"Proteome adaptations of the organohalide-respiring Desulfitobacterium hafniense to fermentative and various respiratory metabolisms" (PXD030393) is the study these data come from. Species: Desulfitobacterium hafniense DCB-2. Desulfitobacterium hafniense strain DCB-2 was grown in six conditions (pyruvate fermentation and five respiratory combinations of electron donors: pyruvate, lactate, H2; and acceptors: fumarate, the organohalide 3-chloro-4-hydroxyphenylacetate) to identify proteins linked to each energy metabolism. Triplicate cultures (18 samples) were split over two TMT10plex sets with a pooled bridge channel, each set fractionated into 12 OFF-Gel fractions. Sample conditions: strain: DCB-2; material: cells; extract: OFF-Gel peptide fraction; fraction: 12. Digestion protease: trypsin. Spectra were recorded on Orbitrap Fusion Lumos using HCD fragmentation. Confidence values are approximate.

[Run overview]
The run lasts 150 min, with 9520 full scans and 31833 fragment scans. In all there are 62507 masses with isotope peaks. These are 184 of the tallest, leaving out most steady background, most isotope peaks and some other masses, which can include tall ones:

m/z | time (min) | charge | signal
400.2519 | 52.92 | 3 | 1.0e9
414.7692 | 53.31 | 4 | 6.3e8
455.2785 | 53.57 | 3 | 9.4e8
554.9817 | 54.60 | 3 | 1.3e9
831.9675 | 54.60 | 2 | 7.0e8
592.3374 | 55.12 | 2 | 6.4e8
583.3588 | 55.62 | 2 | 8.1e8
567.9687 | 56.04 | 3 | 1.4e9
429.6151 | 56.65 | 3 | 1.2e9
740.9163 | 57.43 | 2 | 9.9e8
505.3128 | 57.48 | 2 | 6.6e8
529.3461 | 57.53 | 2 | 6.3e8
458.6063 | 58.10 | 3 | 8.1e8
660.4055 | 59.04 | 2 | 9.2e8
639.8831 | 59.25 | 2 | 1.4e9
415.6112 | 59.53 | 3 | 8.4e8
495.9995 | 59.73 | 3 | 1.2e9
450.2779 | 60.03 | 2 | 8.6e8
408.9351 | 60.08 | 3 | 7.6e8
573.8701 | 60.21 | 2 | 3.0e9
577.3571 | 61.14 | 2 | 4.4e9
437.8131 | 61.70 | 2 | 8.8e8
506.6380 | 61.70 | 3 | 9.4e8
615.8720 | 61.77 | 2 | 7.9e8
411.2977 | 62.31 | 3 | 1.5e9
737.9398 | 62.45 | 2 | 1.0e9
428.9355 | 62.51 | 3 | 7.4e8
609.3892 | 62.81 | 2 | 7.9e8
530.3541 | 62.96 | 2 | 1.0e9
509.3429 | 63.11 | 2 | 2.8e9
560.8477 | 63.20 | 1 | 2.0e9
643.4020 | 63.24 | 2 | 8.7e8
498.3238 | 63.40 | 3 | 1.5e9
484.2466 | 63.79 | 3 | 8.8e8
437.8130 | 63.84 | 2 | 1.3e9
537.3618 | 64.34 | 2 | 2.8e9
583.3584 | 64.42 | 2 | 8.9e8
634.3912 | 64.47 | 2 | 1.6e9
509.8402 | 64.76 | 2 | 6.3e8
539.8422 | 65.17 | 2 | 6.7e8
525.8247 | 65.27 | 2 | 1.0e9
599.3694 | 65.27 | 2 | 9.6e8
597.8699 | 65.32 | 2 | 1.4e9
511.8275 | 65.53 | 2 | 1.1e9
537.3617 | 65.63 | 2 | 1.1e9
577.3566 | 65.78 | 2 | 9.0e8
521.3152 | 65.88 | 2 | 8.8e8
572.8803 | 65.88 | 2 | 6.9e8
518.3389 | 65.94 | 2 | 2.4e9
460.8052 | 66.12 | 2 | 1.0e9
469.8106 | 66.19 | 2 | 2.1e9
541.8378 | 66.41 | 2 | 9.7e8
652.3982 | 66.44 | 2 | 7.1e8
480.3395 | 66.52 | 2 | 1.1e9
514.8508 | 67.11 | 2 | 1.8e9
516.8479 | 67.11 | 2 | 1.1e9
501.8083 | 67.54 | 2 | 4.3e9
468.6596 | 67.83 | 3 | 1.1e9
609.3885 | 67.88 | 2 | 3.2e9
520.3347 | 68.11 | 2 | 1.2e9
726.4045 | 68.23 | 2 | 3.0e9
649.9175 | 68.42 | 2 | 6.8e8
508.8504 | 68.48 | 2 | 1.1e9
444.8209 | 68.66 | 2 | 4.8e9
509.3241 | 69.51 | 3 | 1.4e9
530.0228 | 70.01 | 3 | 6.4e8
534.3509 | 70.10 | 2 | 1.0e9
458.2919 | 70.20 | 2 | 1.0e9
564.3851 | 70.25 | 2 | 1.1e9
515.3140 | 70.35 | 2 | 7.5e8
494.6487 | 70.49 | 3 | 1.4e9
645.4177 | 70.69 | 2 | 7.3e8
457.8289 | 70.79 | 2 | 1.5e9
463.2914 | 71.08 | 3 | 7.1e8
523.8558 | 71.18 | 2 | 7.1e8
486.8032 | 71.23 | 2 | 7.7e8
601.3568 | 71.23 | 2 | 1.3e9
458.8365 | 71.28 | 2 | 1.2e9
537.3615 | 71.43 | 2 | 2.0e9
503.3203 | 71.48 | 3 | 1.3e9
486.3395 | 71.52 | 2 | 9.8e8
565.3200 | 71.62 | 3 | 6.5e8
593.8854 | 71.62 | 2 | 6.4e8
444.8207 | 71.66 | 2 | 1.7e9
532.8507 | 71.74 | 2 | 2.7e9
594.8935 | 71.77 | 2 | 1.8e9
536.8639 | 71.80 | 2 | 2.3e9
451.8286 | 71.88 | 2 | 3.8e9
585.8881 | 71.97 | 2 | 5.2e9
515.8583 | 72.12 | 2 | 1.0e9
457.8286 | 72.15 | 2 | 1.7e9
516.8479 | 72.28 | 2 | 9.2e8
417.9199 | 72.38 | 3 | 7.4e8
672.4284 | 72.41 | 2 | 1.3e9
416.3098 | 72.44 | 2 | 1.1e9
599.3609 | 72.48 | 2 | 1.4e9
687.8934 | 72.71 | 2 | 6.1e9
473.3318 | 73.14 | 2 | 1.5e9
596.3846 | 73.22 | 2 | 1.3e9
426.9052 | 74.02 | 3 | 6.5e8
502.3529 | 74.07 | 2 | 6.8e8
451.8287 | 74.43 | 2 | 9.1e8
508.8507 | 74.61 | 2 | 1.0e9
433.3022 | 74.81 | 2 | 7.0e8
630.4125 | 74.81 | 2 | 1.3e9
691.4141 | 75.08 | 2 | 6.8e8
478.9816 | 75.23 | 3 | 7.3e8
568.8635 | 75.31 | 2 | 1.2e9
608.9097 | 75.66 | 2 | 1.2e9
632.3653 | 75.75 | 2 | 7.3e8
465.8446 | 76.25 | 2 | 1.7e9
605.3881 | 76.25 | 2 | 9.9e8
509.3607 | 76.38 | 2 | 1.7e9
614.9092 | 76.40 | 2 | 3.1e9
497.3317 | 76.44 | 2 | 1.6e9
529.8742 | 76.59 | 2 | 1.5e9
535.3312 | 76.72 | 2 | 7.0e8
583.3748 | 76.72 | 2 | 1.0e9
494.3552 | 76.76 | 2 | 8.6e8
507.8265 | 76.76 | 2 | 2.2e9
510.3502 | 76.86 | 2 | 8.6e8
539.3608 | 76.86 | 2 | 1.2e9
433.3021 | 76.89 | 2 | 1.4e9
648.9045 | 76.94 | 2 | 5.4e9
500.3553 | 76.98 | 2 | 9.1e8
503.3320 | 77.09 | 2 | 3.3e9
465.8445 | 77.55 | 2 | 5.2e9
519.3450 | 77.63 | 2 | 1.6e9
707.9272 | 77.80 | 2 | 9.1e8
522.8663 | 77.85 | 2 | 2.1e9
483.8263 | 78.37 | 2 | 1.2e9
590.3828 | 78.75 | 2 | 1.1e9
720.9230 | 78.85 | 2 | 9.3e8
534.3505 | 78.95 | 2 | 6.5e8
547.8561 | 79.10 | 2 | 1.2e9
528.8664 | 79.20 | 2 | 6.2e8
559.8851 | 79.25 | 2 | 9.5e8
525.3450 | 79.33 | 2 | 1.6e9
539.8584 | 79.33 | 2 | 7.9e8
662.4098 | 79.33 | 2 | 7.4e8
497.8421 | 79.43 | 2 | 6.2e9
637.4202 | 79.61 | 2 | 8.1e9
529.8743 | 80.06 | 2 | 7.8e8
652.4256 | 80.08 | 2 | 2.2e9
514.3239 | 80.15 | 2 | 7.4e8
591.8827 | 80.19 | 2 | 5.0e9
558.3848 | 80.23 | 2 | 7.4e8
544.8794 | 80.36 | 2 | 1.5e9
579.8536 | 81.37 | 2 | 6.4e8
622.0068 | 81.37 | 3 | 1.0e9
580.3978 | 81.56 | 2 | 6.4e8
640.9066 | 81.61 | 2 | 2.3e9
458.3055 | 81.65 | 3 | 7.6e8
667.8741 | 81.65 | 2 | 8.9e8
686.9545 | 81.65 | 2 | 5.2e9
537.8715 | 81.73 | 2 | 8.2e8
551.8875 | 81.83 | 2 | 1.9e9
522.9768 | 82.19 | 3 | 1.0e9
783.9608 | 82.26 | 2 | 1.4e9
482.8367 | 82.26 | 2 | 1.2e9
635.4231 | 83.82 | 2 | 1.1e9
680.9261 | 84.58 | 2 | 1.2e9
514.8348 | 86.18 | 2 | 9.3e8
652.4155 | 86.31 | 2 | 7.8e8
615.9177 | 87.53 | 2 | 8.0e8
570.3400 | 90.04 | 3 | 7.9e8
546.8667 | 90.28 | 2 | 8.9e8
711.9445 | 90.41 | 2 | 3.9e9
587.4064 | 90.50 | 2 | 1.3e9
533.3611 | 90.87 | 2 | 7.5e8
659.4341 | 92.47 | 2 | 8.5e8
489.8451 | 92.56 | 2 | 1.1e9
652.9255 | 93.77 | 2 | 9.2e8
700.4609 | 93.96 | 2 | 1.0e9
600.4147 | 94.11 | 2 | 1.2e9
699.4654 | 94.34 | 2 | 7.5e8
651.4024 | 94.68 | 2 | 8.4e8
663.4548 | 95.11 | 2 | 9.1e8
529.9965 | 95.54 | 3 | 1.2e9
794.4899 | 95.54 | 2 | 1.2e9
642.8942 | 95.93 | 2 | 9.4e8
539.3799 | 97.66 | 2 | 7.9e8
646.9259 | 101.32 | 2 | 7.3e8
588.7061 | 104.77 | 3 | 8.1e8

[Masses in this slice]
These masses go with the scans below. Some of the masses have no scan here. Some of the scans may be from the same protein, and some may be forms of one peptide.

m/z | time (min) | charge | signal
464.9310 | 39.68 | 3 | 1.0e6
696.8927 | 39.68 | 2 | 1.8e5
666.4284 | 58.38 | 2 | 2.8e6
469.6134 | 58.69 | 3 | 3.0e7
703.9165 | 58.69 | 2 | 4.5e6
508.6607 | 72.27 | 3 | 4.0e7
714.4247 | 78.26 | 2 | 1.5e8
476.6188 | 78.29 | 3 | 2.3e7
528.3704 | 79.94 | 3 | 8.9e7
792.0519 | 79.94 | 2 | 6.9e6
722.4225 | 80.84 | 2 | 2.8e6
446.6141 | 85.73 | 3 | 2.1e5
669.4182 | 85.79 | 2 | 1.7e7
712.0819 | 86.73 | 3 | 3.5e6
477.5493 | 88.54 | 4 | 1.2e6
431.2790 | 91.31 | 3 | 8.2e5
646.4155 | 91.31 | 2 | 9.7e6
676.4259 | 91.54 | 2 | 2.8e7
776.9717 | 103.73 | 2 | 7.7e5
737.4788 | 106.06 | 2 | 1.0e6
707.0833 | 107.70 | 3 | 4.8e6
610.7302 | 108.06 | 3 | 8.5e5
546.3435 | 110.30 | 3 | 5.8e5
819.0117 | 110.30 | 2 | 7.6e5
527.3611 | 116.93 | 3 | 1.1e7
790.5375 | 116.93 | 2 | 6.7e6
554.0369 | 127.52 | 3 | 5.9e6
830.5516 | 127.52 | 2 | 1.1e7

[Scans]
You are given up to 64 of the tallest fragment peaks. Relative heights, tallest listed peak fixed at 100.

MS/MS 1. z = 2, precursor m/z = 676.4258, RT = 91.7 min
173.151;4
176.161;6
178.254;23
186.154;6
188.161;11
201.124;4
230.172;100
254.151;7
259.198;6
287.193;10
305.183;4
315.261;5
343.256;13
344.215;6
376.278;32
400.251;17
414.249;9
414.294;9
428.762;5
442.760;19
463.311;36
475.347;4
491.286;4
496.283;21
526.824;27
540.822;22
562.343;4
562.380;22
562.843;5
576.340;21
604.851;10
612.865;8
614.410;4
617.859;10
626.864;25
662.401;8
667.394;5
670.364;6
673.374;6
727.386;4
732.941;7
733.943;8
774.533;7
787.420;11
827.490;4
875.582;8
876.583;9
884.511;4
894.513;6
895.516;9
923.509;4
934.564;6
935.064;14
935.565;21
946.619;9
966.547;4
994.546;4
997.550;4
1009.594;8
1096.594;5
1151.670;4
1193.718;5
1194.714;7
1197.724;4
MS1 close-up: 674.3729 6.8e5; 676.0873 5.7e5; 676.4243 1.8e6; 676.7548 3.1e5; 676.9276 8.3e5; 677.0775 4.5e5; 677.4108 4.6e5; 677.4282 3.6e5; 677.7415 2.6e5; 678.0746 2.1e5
Peak identities: 376.278: y1, 1009.594: y7, 343.256: b1, 414.294: b2, 614.410: b4, 315.261: a1, 230.172: whole tag
Best candidate: (tmt)-LALSSFQK(tmt)
Est. probability: 35%
From: TraB family protein (Dhaf_2666, B8FW80), if the peptide is right

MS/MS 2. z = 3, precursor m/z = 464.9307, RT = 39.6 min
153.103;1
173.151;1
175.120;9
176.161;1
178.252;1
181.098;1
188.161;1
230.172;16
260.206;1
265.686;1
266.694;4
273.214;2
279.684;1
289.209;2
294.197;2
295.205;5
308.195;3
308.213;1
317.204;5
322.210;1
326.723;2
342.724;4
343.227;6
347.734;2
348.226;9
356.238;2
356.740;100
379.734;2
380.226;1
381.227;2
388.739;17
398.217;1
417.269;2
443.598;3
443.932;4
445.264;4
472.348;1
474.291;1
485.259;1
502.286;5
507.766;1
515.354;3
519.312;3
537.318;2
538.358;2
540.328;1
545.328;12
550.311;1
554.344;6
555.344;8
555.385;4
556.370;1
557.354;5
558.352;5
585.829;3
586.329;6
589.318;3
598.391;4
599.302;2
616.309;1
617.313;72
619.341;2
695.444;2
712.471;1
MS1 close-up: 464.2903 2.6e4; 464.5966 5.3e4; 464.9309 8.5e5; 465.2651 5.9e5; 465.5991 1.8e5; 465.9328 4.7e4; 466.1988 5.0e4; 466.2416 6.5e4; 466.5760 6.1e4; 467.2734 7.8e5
Peak identities: 175.120: y1, 266.694: y2++, 388.739: y4++, 317.204: b1, 445.264: b2, 502.286: b3, 617.313: b4, 515.354: y2-NH3, 712.471: y4-CH4SO, 356.740: y4-CH4SO++, 380.226: y4-NH3++, 485.259: b3-NH3, 599.302: b4-H2O, 289.209: a1, 417.269: a2, 474.291: a3, 589.318: a4, 443.598: p-CH4SO+++, 230.172: whole tag, 443.932: p-CH4SO+++ 13C
Best candidate: (tmt)-SQGDPM(ox)K(tmt)R
Est. probability: 99%
From: UvrABC system protein A (Dhaf_2265, B8FST5)

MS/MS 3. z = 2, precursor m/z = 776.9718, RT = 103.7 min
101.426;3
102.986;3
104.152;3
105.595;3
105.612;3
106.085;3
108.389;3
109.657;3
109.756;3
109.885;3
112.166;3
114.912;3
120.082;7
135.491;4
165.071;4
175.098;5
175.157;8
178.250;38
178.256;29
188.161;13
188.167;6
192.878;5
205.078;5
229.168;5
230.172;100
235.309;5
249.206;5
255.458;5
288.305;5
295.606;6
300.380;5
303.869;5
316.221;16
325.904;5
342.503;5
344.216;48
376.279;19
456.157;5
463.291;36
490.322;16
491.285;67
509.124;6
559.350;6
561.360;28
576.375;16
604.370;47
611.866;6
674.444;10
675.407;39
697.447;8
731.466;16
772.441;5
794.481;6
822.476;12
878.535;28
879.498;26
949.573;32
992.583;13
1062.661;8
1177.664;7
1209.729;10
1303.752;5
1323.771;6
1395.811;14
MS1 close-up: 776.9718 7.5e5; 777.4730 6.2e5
Peak identities: 376.279: y1, 490.322: y2, 561.360: y3, 674.444: y4, 731.466: y5, 878.535: y6, 949.573: y7, 1062.661: y8, 1209.729: y9, 344.216: b1, 491.285: b2, 604.370: b3, 675.407: b4, 822.476: b5, 879.498: b6, 992.583: b7, 1177.664: b9, 316.221: a1, 463.291: a2, 576.375: a3, 794.481: a5, 120.082: Imm-F, 230.172: whole tag
Best candidate: (tmt)-NFIAFGIANK(tmt)
Est. probability: 99%
From: L-lactate permease (Dhaf_3390, B8G2Q8)

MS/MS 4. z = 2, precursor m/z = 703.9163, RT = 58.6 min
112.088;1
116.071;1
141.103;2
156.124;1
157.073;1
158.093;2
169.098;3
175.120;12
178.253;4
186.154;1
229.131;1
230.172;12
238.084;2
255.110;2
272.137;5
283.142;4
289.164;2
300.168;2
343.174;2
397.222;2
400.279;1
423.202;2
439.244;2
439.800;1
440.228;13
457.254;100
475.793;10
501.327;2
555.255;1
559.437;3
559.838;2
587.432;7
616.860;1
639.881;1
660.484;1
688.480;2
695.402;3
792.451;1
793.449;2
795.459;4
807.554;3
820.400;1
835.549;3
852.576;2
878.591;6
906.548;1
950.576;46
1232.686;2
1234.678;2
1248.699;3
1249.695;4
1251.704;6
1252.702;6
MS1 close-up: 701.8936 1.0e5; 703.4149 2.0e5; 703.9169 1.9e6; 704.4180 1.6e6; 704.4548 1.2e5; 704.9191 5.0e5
Peak identities: 175.120: y1, 289.164: y2, 457.254: y4, 229.131: y4++, 820.400: y7, 587.432: b1, 688.480: b2, 835.549: b3, 950.576: b4, 475.793: b4++, 559.838: b6++, 616.860: b7++, 158.093: y1-NH3, 272.137: y2-NH3, 343.174: y3-NH3, 439.244: y4-H2O, 440.228: y4-NH3, 555.255: y5-NH3, 559.437: a1, 660.484: a2, 807.554: a3, 695.402: p-NH3++, 141.103: internal PA-CO, 169.098: internal PA, 283.142: internal PAN, 112.088: Imm-R-NH3, 230.172: whole tag
Best candidate: (tmt)-K(tmt)TFDPANR
Est. probability: 99%
From: D-lactate dehydrogenase (Cytochrome) (Dhaf_4382, B8FVI5)

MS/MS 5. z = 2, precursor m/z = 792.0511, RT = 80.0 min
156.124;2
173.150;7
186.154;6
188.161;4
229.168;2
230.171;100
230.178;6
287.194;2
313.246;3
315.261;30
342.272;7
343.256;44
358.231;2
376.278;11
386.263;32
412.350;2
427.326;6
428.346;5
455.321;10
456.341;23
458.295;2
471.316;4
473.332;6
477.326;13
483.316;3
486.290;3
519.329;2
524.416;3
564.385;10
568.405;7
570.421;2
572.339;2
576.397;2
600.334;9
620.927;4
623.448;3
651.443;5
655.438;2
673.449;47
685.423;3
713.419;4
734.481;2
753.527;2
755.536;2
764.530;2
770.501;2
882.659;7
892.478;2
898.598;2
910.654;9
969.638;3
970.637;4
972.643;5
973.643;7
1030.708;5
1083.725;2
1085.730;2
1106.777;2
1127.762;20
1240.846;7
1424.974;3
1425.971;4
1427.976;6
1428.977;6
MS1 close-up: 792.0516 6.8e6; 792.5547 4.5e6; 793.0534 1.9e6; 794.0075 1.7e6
Peak identities: 376.278: y1, 477.326: y2, 576.397: y3, 673.449: y4, 1030.708: y5, 1127.762: y6, 564.385: y6++, 1240.846: y7, 620.927: y7++, 343.256: b1, 456.341: b2, 910.654: b4, 1106.777: b6, 655.438: y4-H2O, 315.261: a1, 428.346: a2, 882.659: a4, 427.326: internal PK(tmt)-CO, 455.321: internal PK(tmt), 568.405: internal LPK(tmt), 651.443: internal PK(tmt)PV, 230.171: whole tag
Best candidate: (tmt)-ILPK(tmt)PVTK(tmt)
Est. probability: 99%
From: D-lactate dehydrogenase (Cytochrome) (Dhaf_4382, B8FVI5)

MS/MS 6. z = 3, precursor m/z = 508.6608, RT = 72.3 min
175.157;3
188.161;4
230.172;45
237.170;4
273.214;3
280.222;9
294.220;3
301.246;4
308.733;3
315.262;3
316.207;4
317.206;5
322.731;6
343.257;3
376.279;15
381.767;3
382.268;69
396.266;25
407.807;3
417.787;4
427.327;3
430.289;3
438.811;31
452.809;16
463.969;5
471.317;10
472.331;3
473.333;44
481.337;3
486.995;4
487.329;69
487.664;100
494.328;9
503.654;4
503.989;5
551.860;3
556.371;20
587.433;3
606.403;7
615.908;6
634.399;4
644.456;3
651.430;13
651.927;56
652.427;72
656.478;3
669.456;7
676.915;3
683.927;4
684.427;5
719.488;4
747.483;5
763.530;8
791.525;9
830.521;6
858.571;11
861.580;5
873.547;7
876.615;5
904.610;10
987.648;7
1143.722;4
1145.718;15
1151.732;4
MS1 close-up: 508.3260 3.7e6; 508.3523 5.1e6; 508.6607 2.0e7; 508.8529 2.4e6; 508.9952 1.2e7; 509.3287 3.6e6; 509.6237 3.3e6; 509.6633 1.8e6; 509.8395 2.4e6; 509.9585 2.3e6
Peak identities: 376.279: y1, 473.333: y2, 237.170: y2++, 587.433: b1, 294.220: b1++, 644.456: b2, 322.731: b2++, 791.525: b3, 396.266: b3++, 904.610: b4, 452.809: b4++, 556.371: y3-CH4SO, 669.456: y4-CH4SO, 873.547: y6-CH4SO, 987.648: b5-CH4SO, 763.530: a3, 876.615: a4, 487.329: p-CH4SO+++, 230.172: whole tag, 487.664: p-CH4SO+++ 13C
Best candidate: (tmt)-K(tmt)GFLM(ox)PK(tmt)
Est. probability: 99%
From: L-lactate permease (Dhaf_3390, B8G2Q8)

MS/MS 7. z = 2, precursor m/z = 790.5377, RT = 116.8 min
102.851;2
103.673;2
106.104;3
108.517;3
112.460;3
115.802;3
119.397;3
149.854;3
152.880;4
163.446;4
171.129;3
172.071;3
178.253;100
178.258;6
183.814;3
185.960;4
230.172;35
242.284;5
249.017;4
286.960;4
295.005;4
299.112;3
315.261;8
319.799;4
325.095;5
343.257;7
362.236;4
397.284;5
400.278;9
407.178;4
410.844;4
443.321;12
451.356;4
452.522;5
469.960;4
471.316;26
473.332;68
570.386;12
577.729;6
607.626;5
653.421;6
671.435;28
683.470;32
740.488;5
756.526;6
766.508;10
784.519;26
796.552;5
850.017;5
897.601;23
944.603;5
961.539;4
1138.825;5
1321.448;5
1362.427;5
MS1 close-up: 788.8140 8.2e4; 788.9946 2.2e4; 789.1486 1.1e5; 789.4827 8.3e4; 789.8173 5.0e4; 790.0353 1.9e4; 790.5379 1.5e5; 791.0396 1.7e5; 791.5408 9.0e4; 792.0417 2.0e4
Peak identities: 473.332: y2, 683.470: y4, 796.552: y5, 343.257: b1, 400.278: b2, 471.316: b3, 570.386: b4, 671.435: b5, 784.519: b6, 897.601: b7, 653.421: b5-H2O, 766.508: b6-H2O, 315.261: a1, 443.321: a3, 756.526: a6, 230.172: whole tag
Best candidate: (tmt)-IGAVTLLPLPK(tmt)
Est. probability: 99%
From: Glycosyl transferase group 1 (Dhaf_4496, B8FWJ9)

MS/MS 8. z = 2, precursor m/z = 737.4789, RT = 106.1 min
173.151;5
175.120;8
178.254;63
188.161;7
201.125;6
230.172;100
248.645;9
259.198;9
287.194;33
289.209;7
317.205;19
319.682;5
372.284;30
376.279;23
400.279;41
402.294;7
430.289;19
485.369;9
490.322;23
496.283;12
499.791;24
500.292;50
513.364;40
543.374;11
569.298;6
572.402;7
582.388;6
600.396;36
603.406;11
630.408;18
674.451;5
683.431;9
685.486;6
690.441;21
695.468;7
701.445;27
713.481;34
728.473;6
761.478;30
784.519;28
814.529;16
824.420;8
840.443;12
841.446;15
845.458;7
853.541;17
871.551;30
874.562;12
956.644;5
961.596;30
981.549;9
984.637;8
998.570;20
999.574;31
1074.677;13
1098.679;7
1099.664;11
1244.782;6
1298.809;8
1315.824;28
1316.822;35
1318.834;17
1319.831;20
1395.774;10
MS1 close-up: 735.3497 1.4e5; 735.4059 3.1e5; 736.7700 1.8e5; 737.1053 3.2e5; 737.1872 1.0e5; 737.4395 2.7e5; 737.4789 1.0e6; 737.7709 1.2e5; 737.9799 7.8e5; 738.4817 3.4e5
Peak identities: 376.279: y1, 490.322: y2, 603.406: y3, 690.441: y4, 761.478: y5, 874.562: y6, 961.596: y7, 1074.677: y8, 287.194: b1, 400.279: b2, 513.364: b3, 600.396: b4, 713.481: b5, 784.519: b6, 871.551: b7, 984.637: b8, 1098.679: b9, 582.388: b4-H2O, 695.468: b5-H2O, 853.541: b7-H2O, 259.198: a1, 372.284: a2, 485.369: a3, 572.402: a4, 685.486: a5, 956.644: a8, 728.473: p-H2O++, 201.125: internal LS, 230.172: whole tag
Best candidate: (tmt)-GLLSLASLNK(tmt)
Est. probability: 99%
From: Orn/Lys/Arg decarboxylase major region (Dhaf_0060, B8FY24)

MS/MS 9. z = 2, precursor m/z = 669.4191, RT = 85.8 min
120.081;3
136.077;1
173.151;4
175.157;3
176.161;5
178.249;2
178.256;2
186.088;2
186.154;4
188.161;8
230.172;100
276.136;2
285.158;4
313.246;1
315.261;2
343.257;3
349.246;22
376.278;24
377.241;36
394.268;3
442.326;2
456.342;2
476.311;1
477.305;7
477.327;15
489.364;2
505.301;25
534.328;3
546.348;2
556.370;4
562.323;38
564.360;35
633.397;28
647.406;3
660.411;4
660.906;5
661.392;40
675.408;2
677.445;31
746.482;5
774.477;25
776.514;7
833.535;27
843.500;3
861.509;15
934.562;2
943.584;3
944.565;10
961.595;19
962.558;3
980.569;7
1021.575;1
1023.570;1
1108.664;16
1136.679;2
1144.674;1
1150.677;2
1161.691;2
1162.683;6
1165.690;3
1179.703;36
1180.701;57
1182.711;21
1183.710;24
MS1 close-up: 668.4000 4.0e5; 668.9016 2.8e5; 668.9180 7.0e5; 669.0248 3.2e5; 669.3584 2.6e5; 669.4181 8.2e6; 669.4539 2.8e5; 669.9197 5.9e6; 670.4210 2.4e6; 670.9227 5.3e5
Peak identities: 376.278: y1, 477.327: y2, 564.360: y3, 677.445: y4, 776.514: y5, 833.535: y6, 961.595: y7, 377.241: b1, 505.301: b2, 562.323: b3, 661.392: b4, 774.477: b5, 861.509: b6, 962.558: b7, 546.348: y3-H2O, 943.584: y7-H2O, 944.565: y7-NH3, 843.500: b6-H2O, 349.246: a1, 477.305: a2, 534.328: a3, 633.397: a4, 746.482: a5, 934.562: a7, 660.411: p-H2O++, 660.906: p-NH3++, 186.088: internal QG, 285.158: internal QGV, 120.081: Imm-F, 230.172: whole tag
Best candidate: (tmt)-FQGVLSTK(tmt)
Est. probability: 99%
From: Imidazoleglycerol-phosphate dehydratase (hisB, Q24QJ2)

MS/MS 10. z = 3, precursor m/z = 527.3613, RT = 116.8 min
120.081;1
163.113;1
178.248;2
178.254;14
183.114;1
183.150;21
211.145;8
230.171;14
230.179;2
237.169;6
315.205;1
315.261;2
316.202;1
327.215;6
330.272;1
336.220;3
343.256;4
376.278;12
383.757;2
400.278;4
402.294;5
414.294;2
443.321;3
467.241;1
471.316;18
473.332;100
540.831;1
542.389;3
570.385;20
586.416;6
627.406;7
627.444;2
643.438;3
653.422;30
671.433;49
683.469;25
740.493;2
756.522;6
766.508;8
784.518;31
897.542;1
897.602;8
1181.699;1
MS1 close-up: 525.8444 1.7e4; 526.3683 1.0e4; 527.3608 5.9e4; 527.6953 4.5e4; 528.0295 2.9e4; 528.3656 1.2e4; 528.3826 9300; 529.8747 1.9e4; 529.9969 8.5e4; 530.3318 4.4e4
Same neutral mass as scan 7, in a different charge state and at about the same time. Shared peaks include scan 7's b2, b3, b4, b5, b6, b7, y2 and y4.
Peak identities: 376.278: y1, 473.332: y2, 237.169: y2++, 586.416: y3, 683.469: y4, 343.256: b1, 400.278: b2, 471.316: b3, 570.385: b4, 671.433: b5, 784.518: b6, 897.602: b7, 653.422: b5-H2O, 766.508: b6-H2O, 315.261: a1, 443.321: a3, 542.389: a4, 643.438: a5, 756.522: a6, 183.150: internal LP-CO, 211.145: internal LP, 230.171: whole tag
Best candidate: (tmt)-IGAVTLLPLPK(tmt)
Est. probability: 99%
From: Glycosyl transferase group 1 (Dhaf_4496, B8FWJ9)

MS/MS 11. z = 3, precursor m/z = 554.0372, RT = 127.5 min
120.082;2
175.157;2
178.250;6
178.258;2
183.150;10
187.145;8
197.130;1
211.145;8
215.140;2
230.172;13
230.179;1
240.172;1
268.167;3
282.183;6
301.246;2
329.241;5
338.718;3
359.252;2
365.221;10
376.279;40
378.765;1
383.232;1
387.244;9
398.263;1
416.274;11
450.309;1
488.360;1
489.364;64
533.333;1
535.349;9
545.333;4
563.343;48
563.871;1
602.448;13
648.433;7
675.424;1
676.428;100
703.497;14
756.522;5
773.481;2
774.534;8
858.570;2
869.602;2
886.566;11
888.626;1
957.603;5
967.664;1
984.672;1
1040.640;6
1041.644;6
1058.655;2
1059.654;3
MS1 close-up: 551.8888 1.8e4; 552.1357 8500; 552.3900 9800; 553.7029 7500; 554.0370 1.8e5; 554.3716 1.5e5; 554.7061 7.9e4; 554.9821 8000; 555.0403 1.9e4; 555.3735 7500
Peak identities: 376.279: y1, 489.364: y2, 602.448: y3, 703.497: y4, 774.534: y5, 984.672: y7, 329.241: b1, 416.274: b2, 563.343: b3, 676.428: b4, 773.481: b5, 886.566: b6, 957.603: b7, 1058.655: b8, 359.252: y1-NH3, 756.522: y5-H2O, 378.765: y5-H2O++, 869.602: y6-H2O, 398.263: b2-H2O, 545.333: b3-H2O, 1040.640: b8-H2O, 301.246: a1, 535.349: a3, 648.433: a4, 858.570: a6, 183.150: internal LP-CO, 187.145: internal TL-CO, 197.130: internal TL-H2O, 211.145: internal LP, 215.140: internal TL, 282.183: internal PLA, 383.232: internal PLAT, 120.082: Imm-F, 230.172: whole tag, 1041.644: b8-H2O 13C
Best candidate: (tmt)-VSFLPLATLLK(tmt)
Est. probability: 99%
From: L-lactate permease (Dhaf_3390, B8G2Q8)

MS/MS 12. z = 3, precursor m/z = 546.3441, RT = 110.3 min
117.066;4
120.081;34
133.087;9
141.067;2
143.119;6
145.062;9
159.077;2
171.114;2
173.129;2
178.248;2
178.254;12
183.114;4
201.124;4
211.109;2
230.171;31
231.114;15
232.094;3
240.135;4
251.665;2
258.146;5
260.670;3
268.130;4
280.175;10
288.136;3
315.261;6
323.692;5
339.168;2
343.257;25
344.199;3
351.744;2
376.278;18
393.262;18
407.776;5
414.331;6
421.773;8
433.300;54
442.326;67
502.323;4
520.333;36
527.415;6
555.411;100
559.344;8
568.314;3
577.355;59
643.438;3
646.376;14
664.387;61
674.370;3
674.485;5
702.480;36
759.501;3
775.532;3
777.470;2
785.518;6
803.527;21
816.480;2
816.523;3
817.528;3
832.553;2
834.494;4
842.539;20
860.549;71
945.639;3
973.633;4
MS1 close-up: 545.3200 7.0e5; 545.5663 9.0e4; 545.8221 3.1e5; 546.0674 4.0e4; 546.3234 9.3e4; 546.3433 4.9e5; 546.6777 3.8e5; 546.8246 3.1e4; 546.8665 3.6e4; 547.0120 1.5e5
Peak identities: 376.278: y1, 433.300: y2, 520.333: y3, 260.670: y3++, 577.355: y4, 664.387: y5, 777.470: y6, 834.494: y7, 343.257: b1, 442.326: b2, 555.411: b3, 702.480: b4, 803.527: b5, 860.549: b6, 973.633: b7, 502.323: y3-H2O, 251.665: y3-H2O++, 559.344: y4-H2O, 280.175: y4-H2O++, 646.376: y5-H2O, 323.692: y5-H2O++, 816.480: y7-H2O, 785.518: b5-H2O, 842.539: b6-H2O, 315.261: a1, 414.331: a2, 527.415: a3, 674.485: a4, 775.532: a5, 832.553: a6, 945.639: a7, 117.066: internal SG-CO, 141.067: internal TG-H2O, 143.119: internal GL-CO, 145.062: internal SG, 159.077: internal TG, 171.114: internal GL, 173.129: internal LS-CO, 183.114: internal LS-H2O, 201.124: internal LS, 232.094: internal SGS, 240.135: internal GLS-H2O, 258.146: internal GLS, 120.081: Imm-F, 230.171: whole tag
Best candidate: (tmt)-LVIFTGLSGSGK(tmt)
Est. probability: 99%
From: UvrABC system protein A (Dhaf_2265, B8FST5)

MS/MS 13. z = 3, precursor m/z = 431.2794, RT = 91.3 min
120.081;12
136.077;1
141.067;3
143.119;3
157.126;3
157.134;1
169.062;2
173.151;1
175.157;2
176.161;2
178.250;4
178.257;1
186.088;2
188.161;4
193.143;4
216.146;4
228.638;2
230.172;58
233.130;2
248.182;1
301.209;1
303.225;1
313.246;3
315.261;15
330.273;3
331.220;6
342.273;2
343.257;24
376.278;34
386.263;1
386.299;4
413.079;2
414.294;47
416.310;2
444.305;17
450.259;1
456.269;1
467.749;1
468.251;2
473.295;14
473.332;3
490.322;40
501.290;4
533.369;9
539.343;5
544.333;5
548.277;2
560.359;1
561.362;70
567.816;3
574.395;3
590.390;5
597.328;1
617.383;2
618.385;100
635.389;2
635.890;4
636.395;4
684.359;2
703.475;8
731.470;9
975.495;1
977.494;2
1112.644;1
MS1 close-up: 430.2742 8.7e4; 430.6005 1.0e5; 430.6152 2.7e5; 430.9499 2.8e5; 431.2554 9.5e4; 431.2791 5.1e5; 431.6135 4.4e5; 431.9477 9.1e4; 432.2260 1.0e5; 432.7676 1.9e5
Relative to scan 3, the neutral mass is about 261.11 Da lighter. The peaks in common include scan 3's y1 and y2. Moved by the same mass: that scan's b3 to 343.257 (b1 here), b4 to 414.294 (b2 here), b5 to 561.362 (b3 here), b6 to 618.385 (b4 here), b7 to 731.470 (b5 here).
Peak identities: 376.278: y1, 490.322: y2, 343.257: b1, 414.294: b2, 561.362: b3, 618.385: b4, 731.470: b5, 473.295: y2-NH3, 544.333: y3-NH3, 315.261: a1, 386.299: a2, 533.369: a3, 590.390: a4, 703.475: a5, 186.088: internal AN, 120.081: Imm-F, 230.172: whole tag
Best candidate: (tmt)-IAFGIANK(tmt)
Est. probability: 99%
From: L-lactate permease (Dhaf_3390, B8G2Q8)

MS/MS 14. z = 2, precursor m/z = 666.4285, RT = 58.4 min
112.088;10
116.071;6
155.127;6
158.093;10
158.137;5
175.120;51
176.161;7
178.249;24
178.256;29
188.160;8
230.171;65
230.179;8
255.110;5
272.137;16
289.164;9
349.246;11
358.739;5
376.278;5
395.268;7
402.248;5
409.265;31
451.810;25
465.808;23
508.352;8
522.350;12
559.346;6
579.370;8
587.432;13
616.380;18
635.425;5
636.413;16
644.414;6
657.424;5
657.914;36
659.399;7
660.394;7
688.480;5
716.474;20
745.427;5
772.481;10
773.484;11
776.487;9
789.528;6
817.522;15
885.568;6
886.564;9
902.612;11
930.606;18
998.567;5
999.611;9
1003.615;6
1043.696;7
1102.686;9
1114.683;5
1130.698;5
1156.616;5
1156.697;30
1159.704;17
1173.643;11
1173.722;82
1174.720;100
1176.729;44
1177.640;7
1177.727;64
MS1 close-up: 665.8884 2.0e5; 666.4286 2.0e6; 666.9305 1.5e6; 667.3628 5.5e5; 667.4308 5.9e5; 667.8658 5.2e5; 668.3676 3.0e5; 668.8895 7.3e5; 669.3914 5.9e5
Peak identities: 175.120: y1, 289.164: y2, 402.248: y3, 616.380: y5, 745.427: y6, 587.432: b1, 716.474: b2, 817.522: b3, 930.606: b4, 465.808: b4++, 1043.696: b5, 522.350: b5++, 579.370: b6++, 158.093: y1-NH3, 272.137: y2-NH3, 688.480: a2, 789.528: a3, 902.612: a4, 657.424: p-H2O++, 657.914: p-NH3++, 112.088: Imm-R-NH3, 230.171: whole tag
Best candidate: (tmt)-K(tmt)ETIINR
Est. probability: 99%
From: Metallophosphoesterase (Dhaf_3102, B8G064)

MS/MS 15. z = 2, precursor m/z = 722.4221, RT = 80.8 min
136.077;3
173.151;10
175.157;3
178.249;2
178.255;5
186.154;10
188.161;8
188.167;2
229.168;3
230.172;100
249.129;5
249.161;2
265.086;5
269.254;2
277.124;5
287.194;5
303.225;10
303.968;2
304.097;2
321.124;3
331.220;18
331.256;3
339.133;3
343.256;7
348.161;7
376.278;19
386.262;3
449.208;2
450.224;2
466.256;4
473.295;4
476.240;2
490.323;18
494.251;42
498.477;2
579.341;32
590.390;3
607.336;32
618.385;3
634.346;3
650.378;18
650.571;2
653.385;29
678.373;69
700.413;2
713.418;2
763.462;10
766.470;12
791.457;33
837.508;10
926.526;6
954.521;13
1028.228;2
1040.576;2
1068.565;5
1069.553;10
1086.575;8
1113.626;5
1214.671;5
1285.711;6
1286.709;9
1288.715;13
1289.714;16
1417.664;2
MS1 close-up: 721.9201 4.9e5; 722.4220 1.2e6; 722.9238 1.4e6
Peak identities: 376.278: y1, 490.323: y2, 653.385: y3, 766.470: y4, 837.508: y5, 1113.626: y7, 331.220: b1, 494.251: b2, 607.336: b3, 678.373: b4, 791.457: b5, 954.521: b6, 1068.565: b7, 473.295: y2-NH3, 476.240: b2-H2O, 303.225: a1, 466.256: a2, 579.341: a3, 650.378: a4, 763.462: a5, 926.526: a6, 1040.576: a7, 713.418: p-H2O++, 249.129: internal M(diox)L-CO, 277.124: internal M(diox)L, 348.161: internal M(diox)LA, 136.077: Imm-Y, 230.172: whole tag
Best candidate: (tmt)-TM(diox)LAIYNK(tmt)
Est. probability: 90%
From: D-lactate dehydrogenase (Cytochrome) (Dhaf_4382, B8FVI5)

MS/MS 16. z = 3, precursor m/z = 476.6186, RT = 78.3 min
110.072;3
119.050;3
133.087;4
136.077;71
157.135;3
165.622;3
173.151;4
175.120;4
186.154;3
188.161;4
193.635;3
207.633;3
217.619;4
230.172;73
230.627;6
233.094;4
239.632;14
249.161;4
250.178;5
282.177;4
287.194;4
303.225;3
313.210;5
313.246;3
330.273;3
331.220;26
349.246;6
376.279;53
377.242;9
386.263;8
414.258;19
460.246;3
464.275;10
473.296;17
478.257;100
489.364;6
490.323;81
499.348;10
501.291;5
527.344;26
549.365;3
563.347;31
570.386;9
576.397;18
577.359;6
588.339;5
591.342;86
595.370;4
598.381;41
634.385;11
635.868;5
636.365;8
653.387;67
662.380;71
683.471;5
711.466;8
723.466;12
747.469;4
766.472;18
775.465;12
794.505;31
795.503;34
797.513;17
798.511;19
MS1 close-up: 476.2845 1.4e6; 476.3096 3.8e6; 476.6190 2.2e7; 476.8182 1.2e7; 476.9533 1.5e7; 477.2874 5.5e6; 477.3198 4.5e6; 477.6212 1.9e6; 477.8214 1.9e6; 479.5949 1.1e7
Against scan 15, this peptide measures about 16.00 Da lighter. Recurring here: that scan's b1, y1, y2, y3 and y4. Moved by the same mass: that scan's b2 to 478.257, b3 to 591.342, b4 to 662.380, b5 to 775.465.
Peak identities: 376.279: y1, 490.323: y2, 653.387: y3, 766.472: y4, 331.220: b1, 478.257: b2, 591.342: b3, 662.380: b4, 775.465: b5, 473.296: y2-NH3, 636.365: y3-NH3, 414.258: b2-CH4SO, 460.246: b2-H2O, 527.344: b3-CH4SO, 598.381: b4-CH4SO, 711.466: b5-CH4SO, 303.225: a1, 563.347: a3, 634.385: a4, 747.469: a5, 136.077: Imm-Y, 230.172: whole tag
Best candidate: (tmt)-TM(ox)LAIYNK(tmt)
Est. probability: 99%
From: D-lactate dehydrogenase (Cytochrome) (Dhaf_4382, B8FVI5)

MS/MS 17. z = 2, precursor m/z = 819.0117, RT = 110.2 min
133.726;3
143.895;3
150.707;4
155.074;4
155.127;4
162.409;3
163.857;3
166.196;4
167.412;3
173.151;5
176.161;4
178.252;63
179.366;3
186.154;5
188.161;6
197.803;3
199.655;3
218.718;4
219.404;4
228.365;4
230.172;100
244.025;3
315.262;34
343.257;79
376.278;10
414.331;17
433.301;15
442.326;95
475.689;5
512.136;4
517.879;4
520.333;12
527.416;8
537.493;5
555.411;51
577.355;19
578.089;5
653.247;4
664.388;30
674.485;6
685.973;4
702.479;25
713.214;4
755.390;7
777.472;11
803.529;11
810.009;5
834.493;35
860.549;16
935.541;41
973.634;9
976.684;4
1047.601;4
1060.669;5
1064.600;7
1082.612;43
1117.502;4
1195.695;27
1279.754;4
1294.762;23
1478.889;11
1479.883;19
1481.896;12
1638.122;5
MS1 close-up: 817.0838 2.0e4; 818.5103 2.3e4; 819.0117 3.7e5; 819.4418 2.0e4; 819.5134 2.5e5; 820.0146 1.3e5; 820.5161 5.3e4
The same neutral mass as scan 12, in a different charge state and at about the same time. The peaks in common include that scan's b7, y1, y2, y3, y4, y5, y6 and y7.
Peak identities: 376.278: y1, 433.301: y2, 520.333: y3, 577.355: y4, 664.388: y5, 777.472: y6, 834.493: y7, 935.541: y8, 1082.612: y9, 1195.695: y10, 1294.762: y11, 343.257: b1, 442.326: b2, 555.411: b3, 702.479: b4, 803.529: b5, 860.549: b6, 973.634: b7, 1060.669: b8, 1064.600: y9-H2O, 315.262: a1, 414.331: a2, 527.416: a3, 674.485: a4, 810.009: p-H2O++, 230.172: whole tag
Best candidate: (tmt)-LVIFTGLSGSGK(tmt)
Est. probability: 99%
From: UvrABC system protein A (Dhaf_2265, B8FST5)

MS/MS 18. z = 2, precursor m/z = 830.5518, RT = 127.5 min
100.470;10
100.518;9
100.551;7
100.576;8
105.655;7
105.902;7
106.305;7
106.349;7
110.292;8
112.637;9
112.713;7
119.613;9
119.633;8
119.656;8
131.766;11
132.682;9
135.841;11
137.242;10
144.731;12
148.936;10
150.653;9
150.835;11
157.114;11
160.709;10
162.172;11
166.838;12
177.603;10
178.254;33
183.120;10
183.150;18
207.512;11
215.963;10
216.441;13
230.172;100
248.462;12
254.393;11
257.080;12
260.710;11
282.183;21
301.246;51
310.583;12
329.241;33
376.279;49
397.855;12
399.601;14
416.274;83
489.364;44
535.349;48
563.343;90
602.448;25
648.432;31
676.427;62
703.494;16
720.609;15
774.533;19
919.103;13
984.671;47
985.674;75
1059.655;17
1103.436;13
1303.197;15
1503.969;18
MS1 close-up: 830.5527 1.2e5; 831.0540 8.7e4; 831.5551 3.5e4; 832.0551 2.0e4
The same neutral mass as scan 11, in a different charge state and at about the same time. The peaks in common include that scan's b3, b4, y1, y2, y3, y4, y5 and y7.
Peak identities: 376.279: y1, 489.364: y2, 602.448: y3, 703.494: y4, 774.533: y5, 984.671: y7, 329.241: b1, 416.274: b2, 563.343: b3, 676.427: b4, 301.246: a1, 535.349: a3, 648.432: a4, 282.183: internal PLA, 230.172: whole tag
Best candidate: (tmt)-VSFLPLATLLK(tmt)
Est. probability: 99%
From: L-lactate permease (Dhaf_3390, B8G2Q8)

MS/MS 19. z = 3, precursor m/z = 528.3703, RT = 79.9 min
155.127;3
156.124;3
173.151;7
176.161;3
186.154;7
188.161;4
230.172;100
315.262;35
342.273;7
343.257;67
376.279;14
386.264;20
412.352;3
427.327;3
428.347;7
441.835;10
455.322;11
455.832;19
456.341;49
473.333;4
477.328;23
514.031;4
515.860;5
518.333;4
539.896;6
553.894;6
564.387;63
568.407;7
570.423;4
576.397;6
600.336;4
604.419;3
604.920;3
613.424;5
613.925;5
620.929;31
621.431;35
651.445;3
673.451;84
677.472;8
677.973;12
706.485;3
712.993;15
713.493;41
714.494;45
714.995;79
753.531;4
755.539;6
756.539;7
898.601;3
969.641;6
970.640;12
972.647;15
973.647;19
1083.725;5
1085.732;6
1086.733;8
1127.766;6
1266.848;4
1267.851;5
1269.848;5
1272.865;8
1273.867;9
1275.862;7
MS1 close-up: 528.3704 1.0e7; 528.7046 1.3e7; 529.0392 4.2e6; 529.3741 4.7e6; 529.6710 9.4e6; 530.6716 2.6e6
Same neutral mass as scan 5, at another charge and at about the same time. Shared peaks include scan 5's b2, y1, y2, y3, y4, y6, y6++ and y7++.
Peak identities: 376.279: y1, 477.328: y2, 576.397: y3, 673.451: y4, 515.860: y5++, 1127.766: y6, 564.387: y6++, 620.929: y7++, 343.257: b1, 456.341: b2, 455.832: b4++, 553.894: b6++, 604.419: b7++, 315.262: a1, 428.347: a2, 427.327: internal PK(tmt)-CO, 455.322: internal PK(tmt), 568.407: internal LPK(tmt), 651.445: internal PK(tmt)PV, 230.172: whole tag, 604.920: b7++ 13C, 621.431: y7++ 13C
Best candidate: (tmt)-ILPK(tmt)PVTK(tmt)
Est. probability: 99%
From: D-lactate dehydrogenase (Cytochrome) (Dhaf_4382, B8FVI5)

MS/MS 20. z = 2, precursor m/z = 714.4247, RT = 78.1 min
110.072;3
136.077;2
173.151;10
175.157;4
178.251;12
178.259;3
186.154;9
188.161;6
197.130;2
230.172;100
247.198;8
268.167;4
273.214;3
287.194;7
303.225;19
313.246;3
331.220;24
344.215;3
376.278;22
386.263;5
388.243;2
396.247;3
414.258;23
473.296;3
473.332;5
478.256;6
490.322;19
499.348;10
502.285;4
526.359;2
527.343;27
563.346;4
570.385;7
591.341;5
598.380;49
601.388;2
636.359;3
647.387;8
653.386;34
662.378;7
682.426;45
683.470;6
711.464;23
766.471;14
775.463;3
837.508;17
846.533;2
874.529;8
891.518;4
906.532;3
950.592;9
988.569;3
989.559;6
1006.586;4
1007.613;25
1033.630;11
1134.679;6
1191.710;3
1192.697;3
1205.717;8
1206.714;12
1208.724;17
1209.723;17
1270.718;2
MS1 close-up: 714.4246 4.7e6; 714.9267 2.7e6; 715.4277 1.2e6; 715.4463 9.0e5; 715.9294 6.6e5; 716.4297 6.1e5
Same neutral mass as scan 16, at another charge and at about the same time. The peaks in common include scan 16's b2, b3, b4, b5, y1, y2, y3 and y4.
Peak identities: 376.278: y1, 490.322: y2, 653.386: y3, 766.471: y4, 837.508: y5, 950.592: y6, 331.220: b1, 478.256: b2, 591.341: b3, 662.378: b4, 775.463: b5, 473.296: y2-NH3, 636.359: y3-NH3, 1033.630: y7-CH4SO, 414.258: b2-CH4SO, 527.343: b3-CH4SO, 598.380: b4-CH4SO, 711.464: b5-CH4SO, 874.529: b6-CH4SO, 988.569: b7-CH4SO, 303.225: a1, 563.346: a3, 682.426: p-CH4SO++, 136.077: Imm-Y, 230.172: whole tag
Best candidate: (tmt)-TM(ox)LAIYNK(tmt)
Est. probability: 99%
From: D-lactate dehydrogenase (Cytochrome) (Dhaf_4382, B8FVI5)

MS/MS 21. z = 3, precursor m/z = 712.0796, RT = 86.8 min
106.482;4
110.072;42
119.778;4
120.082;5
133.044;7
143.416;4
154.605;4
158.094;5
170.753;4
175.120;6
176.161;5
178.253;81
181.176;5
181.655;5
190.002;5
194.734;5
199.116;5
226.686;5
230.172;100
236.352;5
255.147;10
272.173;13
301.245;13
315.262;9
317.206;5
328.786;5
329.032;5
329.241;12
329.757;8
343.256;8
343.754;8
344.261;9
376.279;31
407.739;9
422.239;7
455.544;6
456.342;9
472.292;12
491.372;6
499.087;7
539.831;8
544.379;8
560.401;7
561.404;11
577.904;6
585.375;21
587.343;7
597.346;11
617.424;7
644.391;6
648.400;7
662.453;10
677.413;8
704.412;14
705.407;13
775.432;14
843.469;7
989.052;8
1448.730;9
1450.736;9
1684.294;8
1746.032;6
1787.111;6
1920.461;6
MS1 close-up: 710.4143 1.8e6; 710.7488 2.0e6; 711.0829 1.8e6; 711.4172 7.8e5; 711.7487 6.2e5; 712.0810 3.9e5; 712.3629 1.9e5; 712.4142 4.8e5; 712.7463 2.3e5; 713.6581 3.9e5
Peak identities: 175.120: y1, 272.173: y2, 472.292: y4, 585.375: y5, 1448.730: y12, 329.241: b1, 343.754: b2++, 597.346: b6++, 775.432: b9++, 158.094: y1-NH3, 255.147: y2-NH3, 301.245: a1, 133.044: Imm-C(cam), 230.172: whole tag
Best candidate: (tmt)-VK(tmt)PC(cam)YSIQDITVPR
Est. probability: 99%
From: D-lactate dehydrogenase (Cytochrome) (Dhaf_4382, B8FVI5)

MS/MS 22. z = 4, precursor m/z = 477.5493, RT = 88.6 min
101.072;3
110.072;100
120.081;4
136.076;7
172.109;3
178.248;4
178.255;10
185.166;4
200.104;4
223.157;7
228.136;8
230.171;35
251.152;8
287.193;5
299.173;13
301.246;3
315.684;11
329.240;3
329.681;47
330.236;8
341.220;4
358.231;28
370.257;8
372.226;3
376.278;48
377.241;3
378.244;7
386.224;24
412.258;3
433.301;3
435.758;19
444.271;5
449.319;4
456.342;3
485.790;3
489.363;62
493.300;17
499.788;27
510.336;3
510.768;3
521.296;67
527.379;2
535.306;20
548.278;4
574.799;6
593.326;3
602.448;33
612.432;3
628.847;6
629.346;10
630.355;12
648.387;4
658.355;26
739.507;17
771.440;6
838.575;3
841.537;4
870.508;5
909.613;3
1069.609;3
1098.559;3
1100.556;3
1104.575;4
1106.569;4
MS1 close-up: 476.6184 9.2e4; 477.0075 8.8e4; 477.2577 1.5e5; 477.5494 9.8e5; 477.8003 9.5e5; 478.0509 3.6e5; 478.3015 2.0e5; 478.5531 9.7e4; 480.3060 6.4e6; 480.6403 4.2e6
Peak identities: 376.278: y1, 489.363: y2, 602.448: y3, 739.507: y4, 370.257: y4++, 838.575: y5, 909.613: y6, 287.193: b1, 358.231: b2, 521.296: b3, 658.355: b4, 329.681: b4++, 771.440: b5, 386.224: b5++, 870.508: b6, 435.758: b6++, 499.788: b7++, 1069.609: b8, 535.306: b8++, 330.236: a2, 493.300: a3, 172.109: internal QA-CO, 200.104: internal QA, 223.157: internal HL-CO, 228.136: internal VQ, 251.152: internal HL, 299.173: internal VQA, 341.220: internal LVQ, 412.258: internal LVQA, 101.072: Imm-Q, 110.072: Imm-H, 136.076: Imm-Y, 230.171: whole tag
Best candidate: (tmt)-GAYHLVQAVHLLK(tmt)
Est. probability: 99%
From: Glycosyl transferase group 1 (Dhaf_4496, B8FWJ9)

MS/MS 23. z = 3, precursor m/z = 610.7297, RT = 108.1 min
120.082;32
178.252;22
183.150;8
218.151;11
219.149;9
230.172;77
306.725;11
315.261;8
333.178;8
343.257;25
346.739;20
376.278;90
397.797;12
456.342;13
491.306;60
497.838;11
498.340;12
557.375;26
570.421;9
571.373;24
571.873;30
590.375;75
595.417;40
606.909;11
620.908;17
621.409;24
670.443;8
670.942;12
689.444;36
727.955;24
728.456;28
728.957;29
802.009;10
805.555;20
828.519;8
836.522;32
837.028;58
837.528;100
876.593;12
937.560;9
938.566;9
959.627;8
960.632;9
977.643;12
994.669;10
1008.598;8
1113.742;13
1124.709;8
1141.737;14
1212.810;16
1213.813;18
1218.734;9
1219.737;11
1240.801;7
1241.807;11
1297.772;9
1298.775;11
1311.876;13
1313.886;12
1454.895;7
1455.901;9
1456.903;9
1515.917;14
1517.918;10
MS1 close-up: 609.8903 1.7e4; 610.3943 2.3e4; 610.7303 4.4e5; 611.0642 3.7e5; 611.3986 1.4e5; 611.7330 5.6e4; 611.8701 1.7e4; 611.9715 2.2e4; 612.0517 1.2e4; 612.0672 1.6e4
Peak identities: 376.278: y1, 491.306: y2, 590.375: y3, 689.444: y4, 836.522: y5, 937.560: y6, 1008.598: y7, 1218.734: y9, 343.257: b1, 456.342: b2, 306.725: b3++, 994.669: b7, 497.838: b7++, 1141.737: b8, 571.373: b8++, 1240.801: b9, 620.908: b9++, 670.443: b10++, 1454.895: b11, 727.955: b11++, 595.417: b3-NH3, 346.739: b4-NH3++, 805.555: b5-NH3, 876.593: b6-NH3, 977.643: b7-NH3, 1124.709: b8-NH3, 315.261: a1, 1113.742: a8, 1212.810: a9, 120.082: Imm-F, 230.172: whole tag, 498.340: b7++ 13C, 571.873: b8++ 13C, 621.409: b9++ 13C, 670.942: b10++ 13C, 728.456: b11++ 13C, 728.957: b11++ 13C2, 938.566: y6 13C, 1213.813: a9 13C, 1219.737: y9 13C, 1241.807: b9 13C, 1455.901: b11 13C, 1456.903: b11 13C2
Best candidate: (tmt)-LLRPLATFVVDK(tmt)
Est. probability: 99%
From: Glycosyl transferase group 1 (Dhaf_4496, B8FWJ9)

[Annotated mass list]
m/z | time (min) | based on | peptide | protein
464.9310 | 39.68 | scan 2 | (tmt)-SQGDPM(ox)K(tmt)R | UvrABC system protein A (B8FST5)
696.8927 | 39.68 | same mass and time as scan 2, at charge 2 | (tmt)-SQGDPM(ox)K(tmt)R | UvrABC system protein A (B8FST5)
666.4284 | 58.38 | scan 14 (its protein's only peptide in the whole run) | (tmt)-K(tmt)ETIINR | Metallophosphoesterase (B8G064) (rests on one peptide)
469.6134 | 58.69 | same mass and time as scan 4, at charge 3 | (tmt)-K(tmt)TFDPANR | D-lactate dehydrogenase (Cytochrome) (B8FVI5)
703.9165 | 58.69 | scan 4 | (tmt)-K(tmt)TFDPANR | D-lactate dehydrogenase (Cytochrome) (B8FVI5)
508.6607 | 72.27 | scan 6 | (tmt)-K(tmt)GFLM(ox)PK(tmt) | L-lactate permease (B8G2Q8)
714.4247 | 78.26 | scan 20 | (tmt)-TM(ox)LAIYNK(tmt) | D-lactate dehydrogenase (Cytochrome) (B8FVI5)
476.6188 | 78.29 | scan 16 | (tmt)-TM(ox)LAIYNK(tmt) | D-lactate dehydrogenase (Cytochrome) (B8FVI5)
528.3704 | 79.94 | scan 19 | (tmt)-ILPK(tmt)PVTK(tmt) | D-lactate dehydrogenase (Cytochrome) (B8FVI5)
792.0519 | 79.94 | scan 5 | (tmt)-ILPK(tmt)PVTK(tmt) | D-lactate dehydrogenase (Cytochrome) (B8FVI5)
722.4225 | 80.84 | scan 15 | (tmt)-TM(diox)LAIYNK(tmt) | D-lactate dehydrogenase (Cytochrome) (B8FVI5)
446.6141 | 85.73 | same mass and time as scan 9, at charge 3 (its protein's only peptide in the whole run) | (tmt)-FQGVLSTK(tmt) | hisB (rests on one peptide)
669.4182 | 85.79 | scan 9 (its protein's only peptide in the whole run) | (tmt)-FQGVLSTK(tmt) | hisB (rests on one peptide)
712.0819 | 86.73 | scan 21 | (tmt)-VK(tmt)PC(cam)YSIQDITVPR | D-lactate dehydrogenase (Cytochrome) (B8FVI5)
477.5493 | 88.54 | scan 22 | (tmt)-GAYHLVQAVHLLK(tmt) | Glycosyl transferase group 1 (B8FWJ9)
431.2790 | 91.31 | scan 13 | (tmt)-IAFGIANK(tmt) | L-lactate permease (B8G2Q8)
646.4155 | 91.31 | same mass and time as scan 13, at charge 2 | (tmt)-IAFGIANK(tmt) | L-lactate permease (B8G2Q8)
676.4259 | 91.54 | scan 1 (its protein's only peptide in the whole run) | (tmt)-LALSSFQK(tmt) (only a guess) | TraB family protein (B8FW80), if the peptide is right (rests on one peptide)
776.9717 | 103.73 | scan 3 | (tmt)-NFIAFGIANK(tmt) | L-lactate permease (B8G2Q8)
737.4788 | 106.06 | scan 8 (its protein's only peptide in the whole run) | (tmt)-GLLSLASLNK(tmt) | Orn/Lys/Arg decarboxylase major region (B8FY24) (rests on one peptide)
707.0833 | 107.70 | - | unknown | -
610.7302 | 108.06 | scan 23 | (tmt)-LLRPLATFVVDK(tmt) | Glycosyl transferase group 1 (B8FWJ9)
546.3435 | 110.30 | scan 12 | (tmt)-LVIFTGLSGSGK(tmt) | UvrABC system protein A (B8FST5)
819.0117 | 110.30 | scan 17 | (tmt)-LVIFTGLSGSGK(tmt) | UvrABC system protein A (B8FST5)
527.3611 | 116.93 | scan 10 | (tmt)-IGAVTLLPLPK(tmt) | Glycosyl transferase group 1 (B8FWJ9)
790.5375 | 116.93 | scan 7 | (tmt)-IGAVTLLPLPK(tmt) | Glycosyl transferase group 1 (B8FWJ9)
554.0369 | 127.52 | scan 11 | (tmt)-VSFLPLATLLK(tmt) | L-lactate permease (B8G2Q8)
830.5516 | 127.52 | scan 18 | (tmt)-VSFLPLATLLK(tmt) | L-lactate permease (B8G2Q8)

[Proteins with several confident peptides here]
- Scans 2, 12 and 17: 2 peptides of UvrABC system protein A (Dhaf_2265, B8FST5). These scans cover residues 26-37 and 550-557 of its 820 residues.
- Scans 3, 6, 11, 13 and 18: 4 peptides of L-lactate permease (Dhaf_3390, B8G2Q8). These scans cover residues 192-201, 282-288 and 340-350 of its 601 residues.
- Scans 4, 5, 15, 16, 19, 20 and 21: 4 peptides of D-lactate dehydrogenase (Cytochrome) (Dhaf_4382, B8FVI5). These scans cover residues 212-219, 221-228, 332-345 and 443-450 of its 459 residues.
- Scans 7, 10, 22 and 23: 3 peptides of Glycosyl transferase group 1 (Dhaf_4496, B8FWJ9). These scans cover residues 125-136, 199-211 and 267-277 of its 374 residues.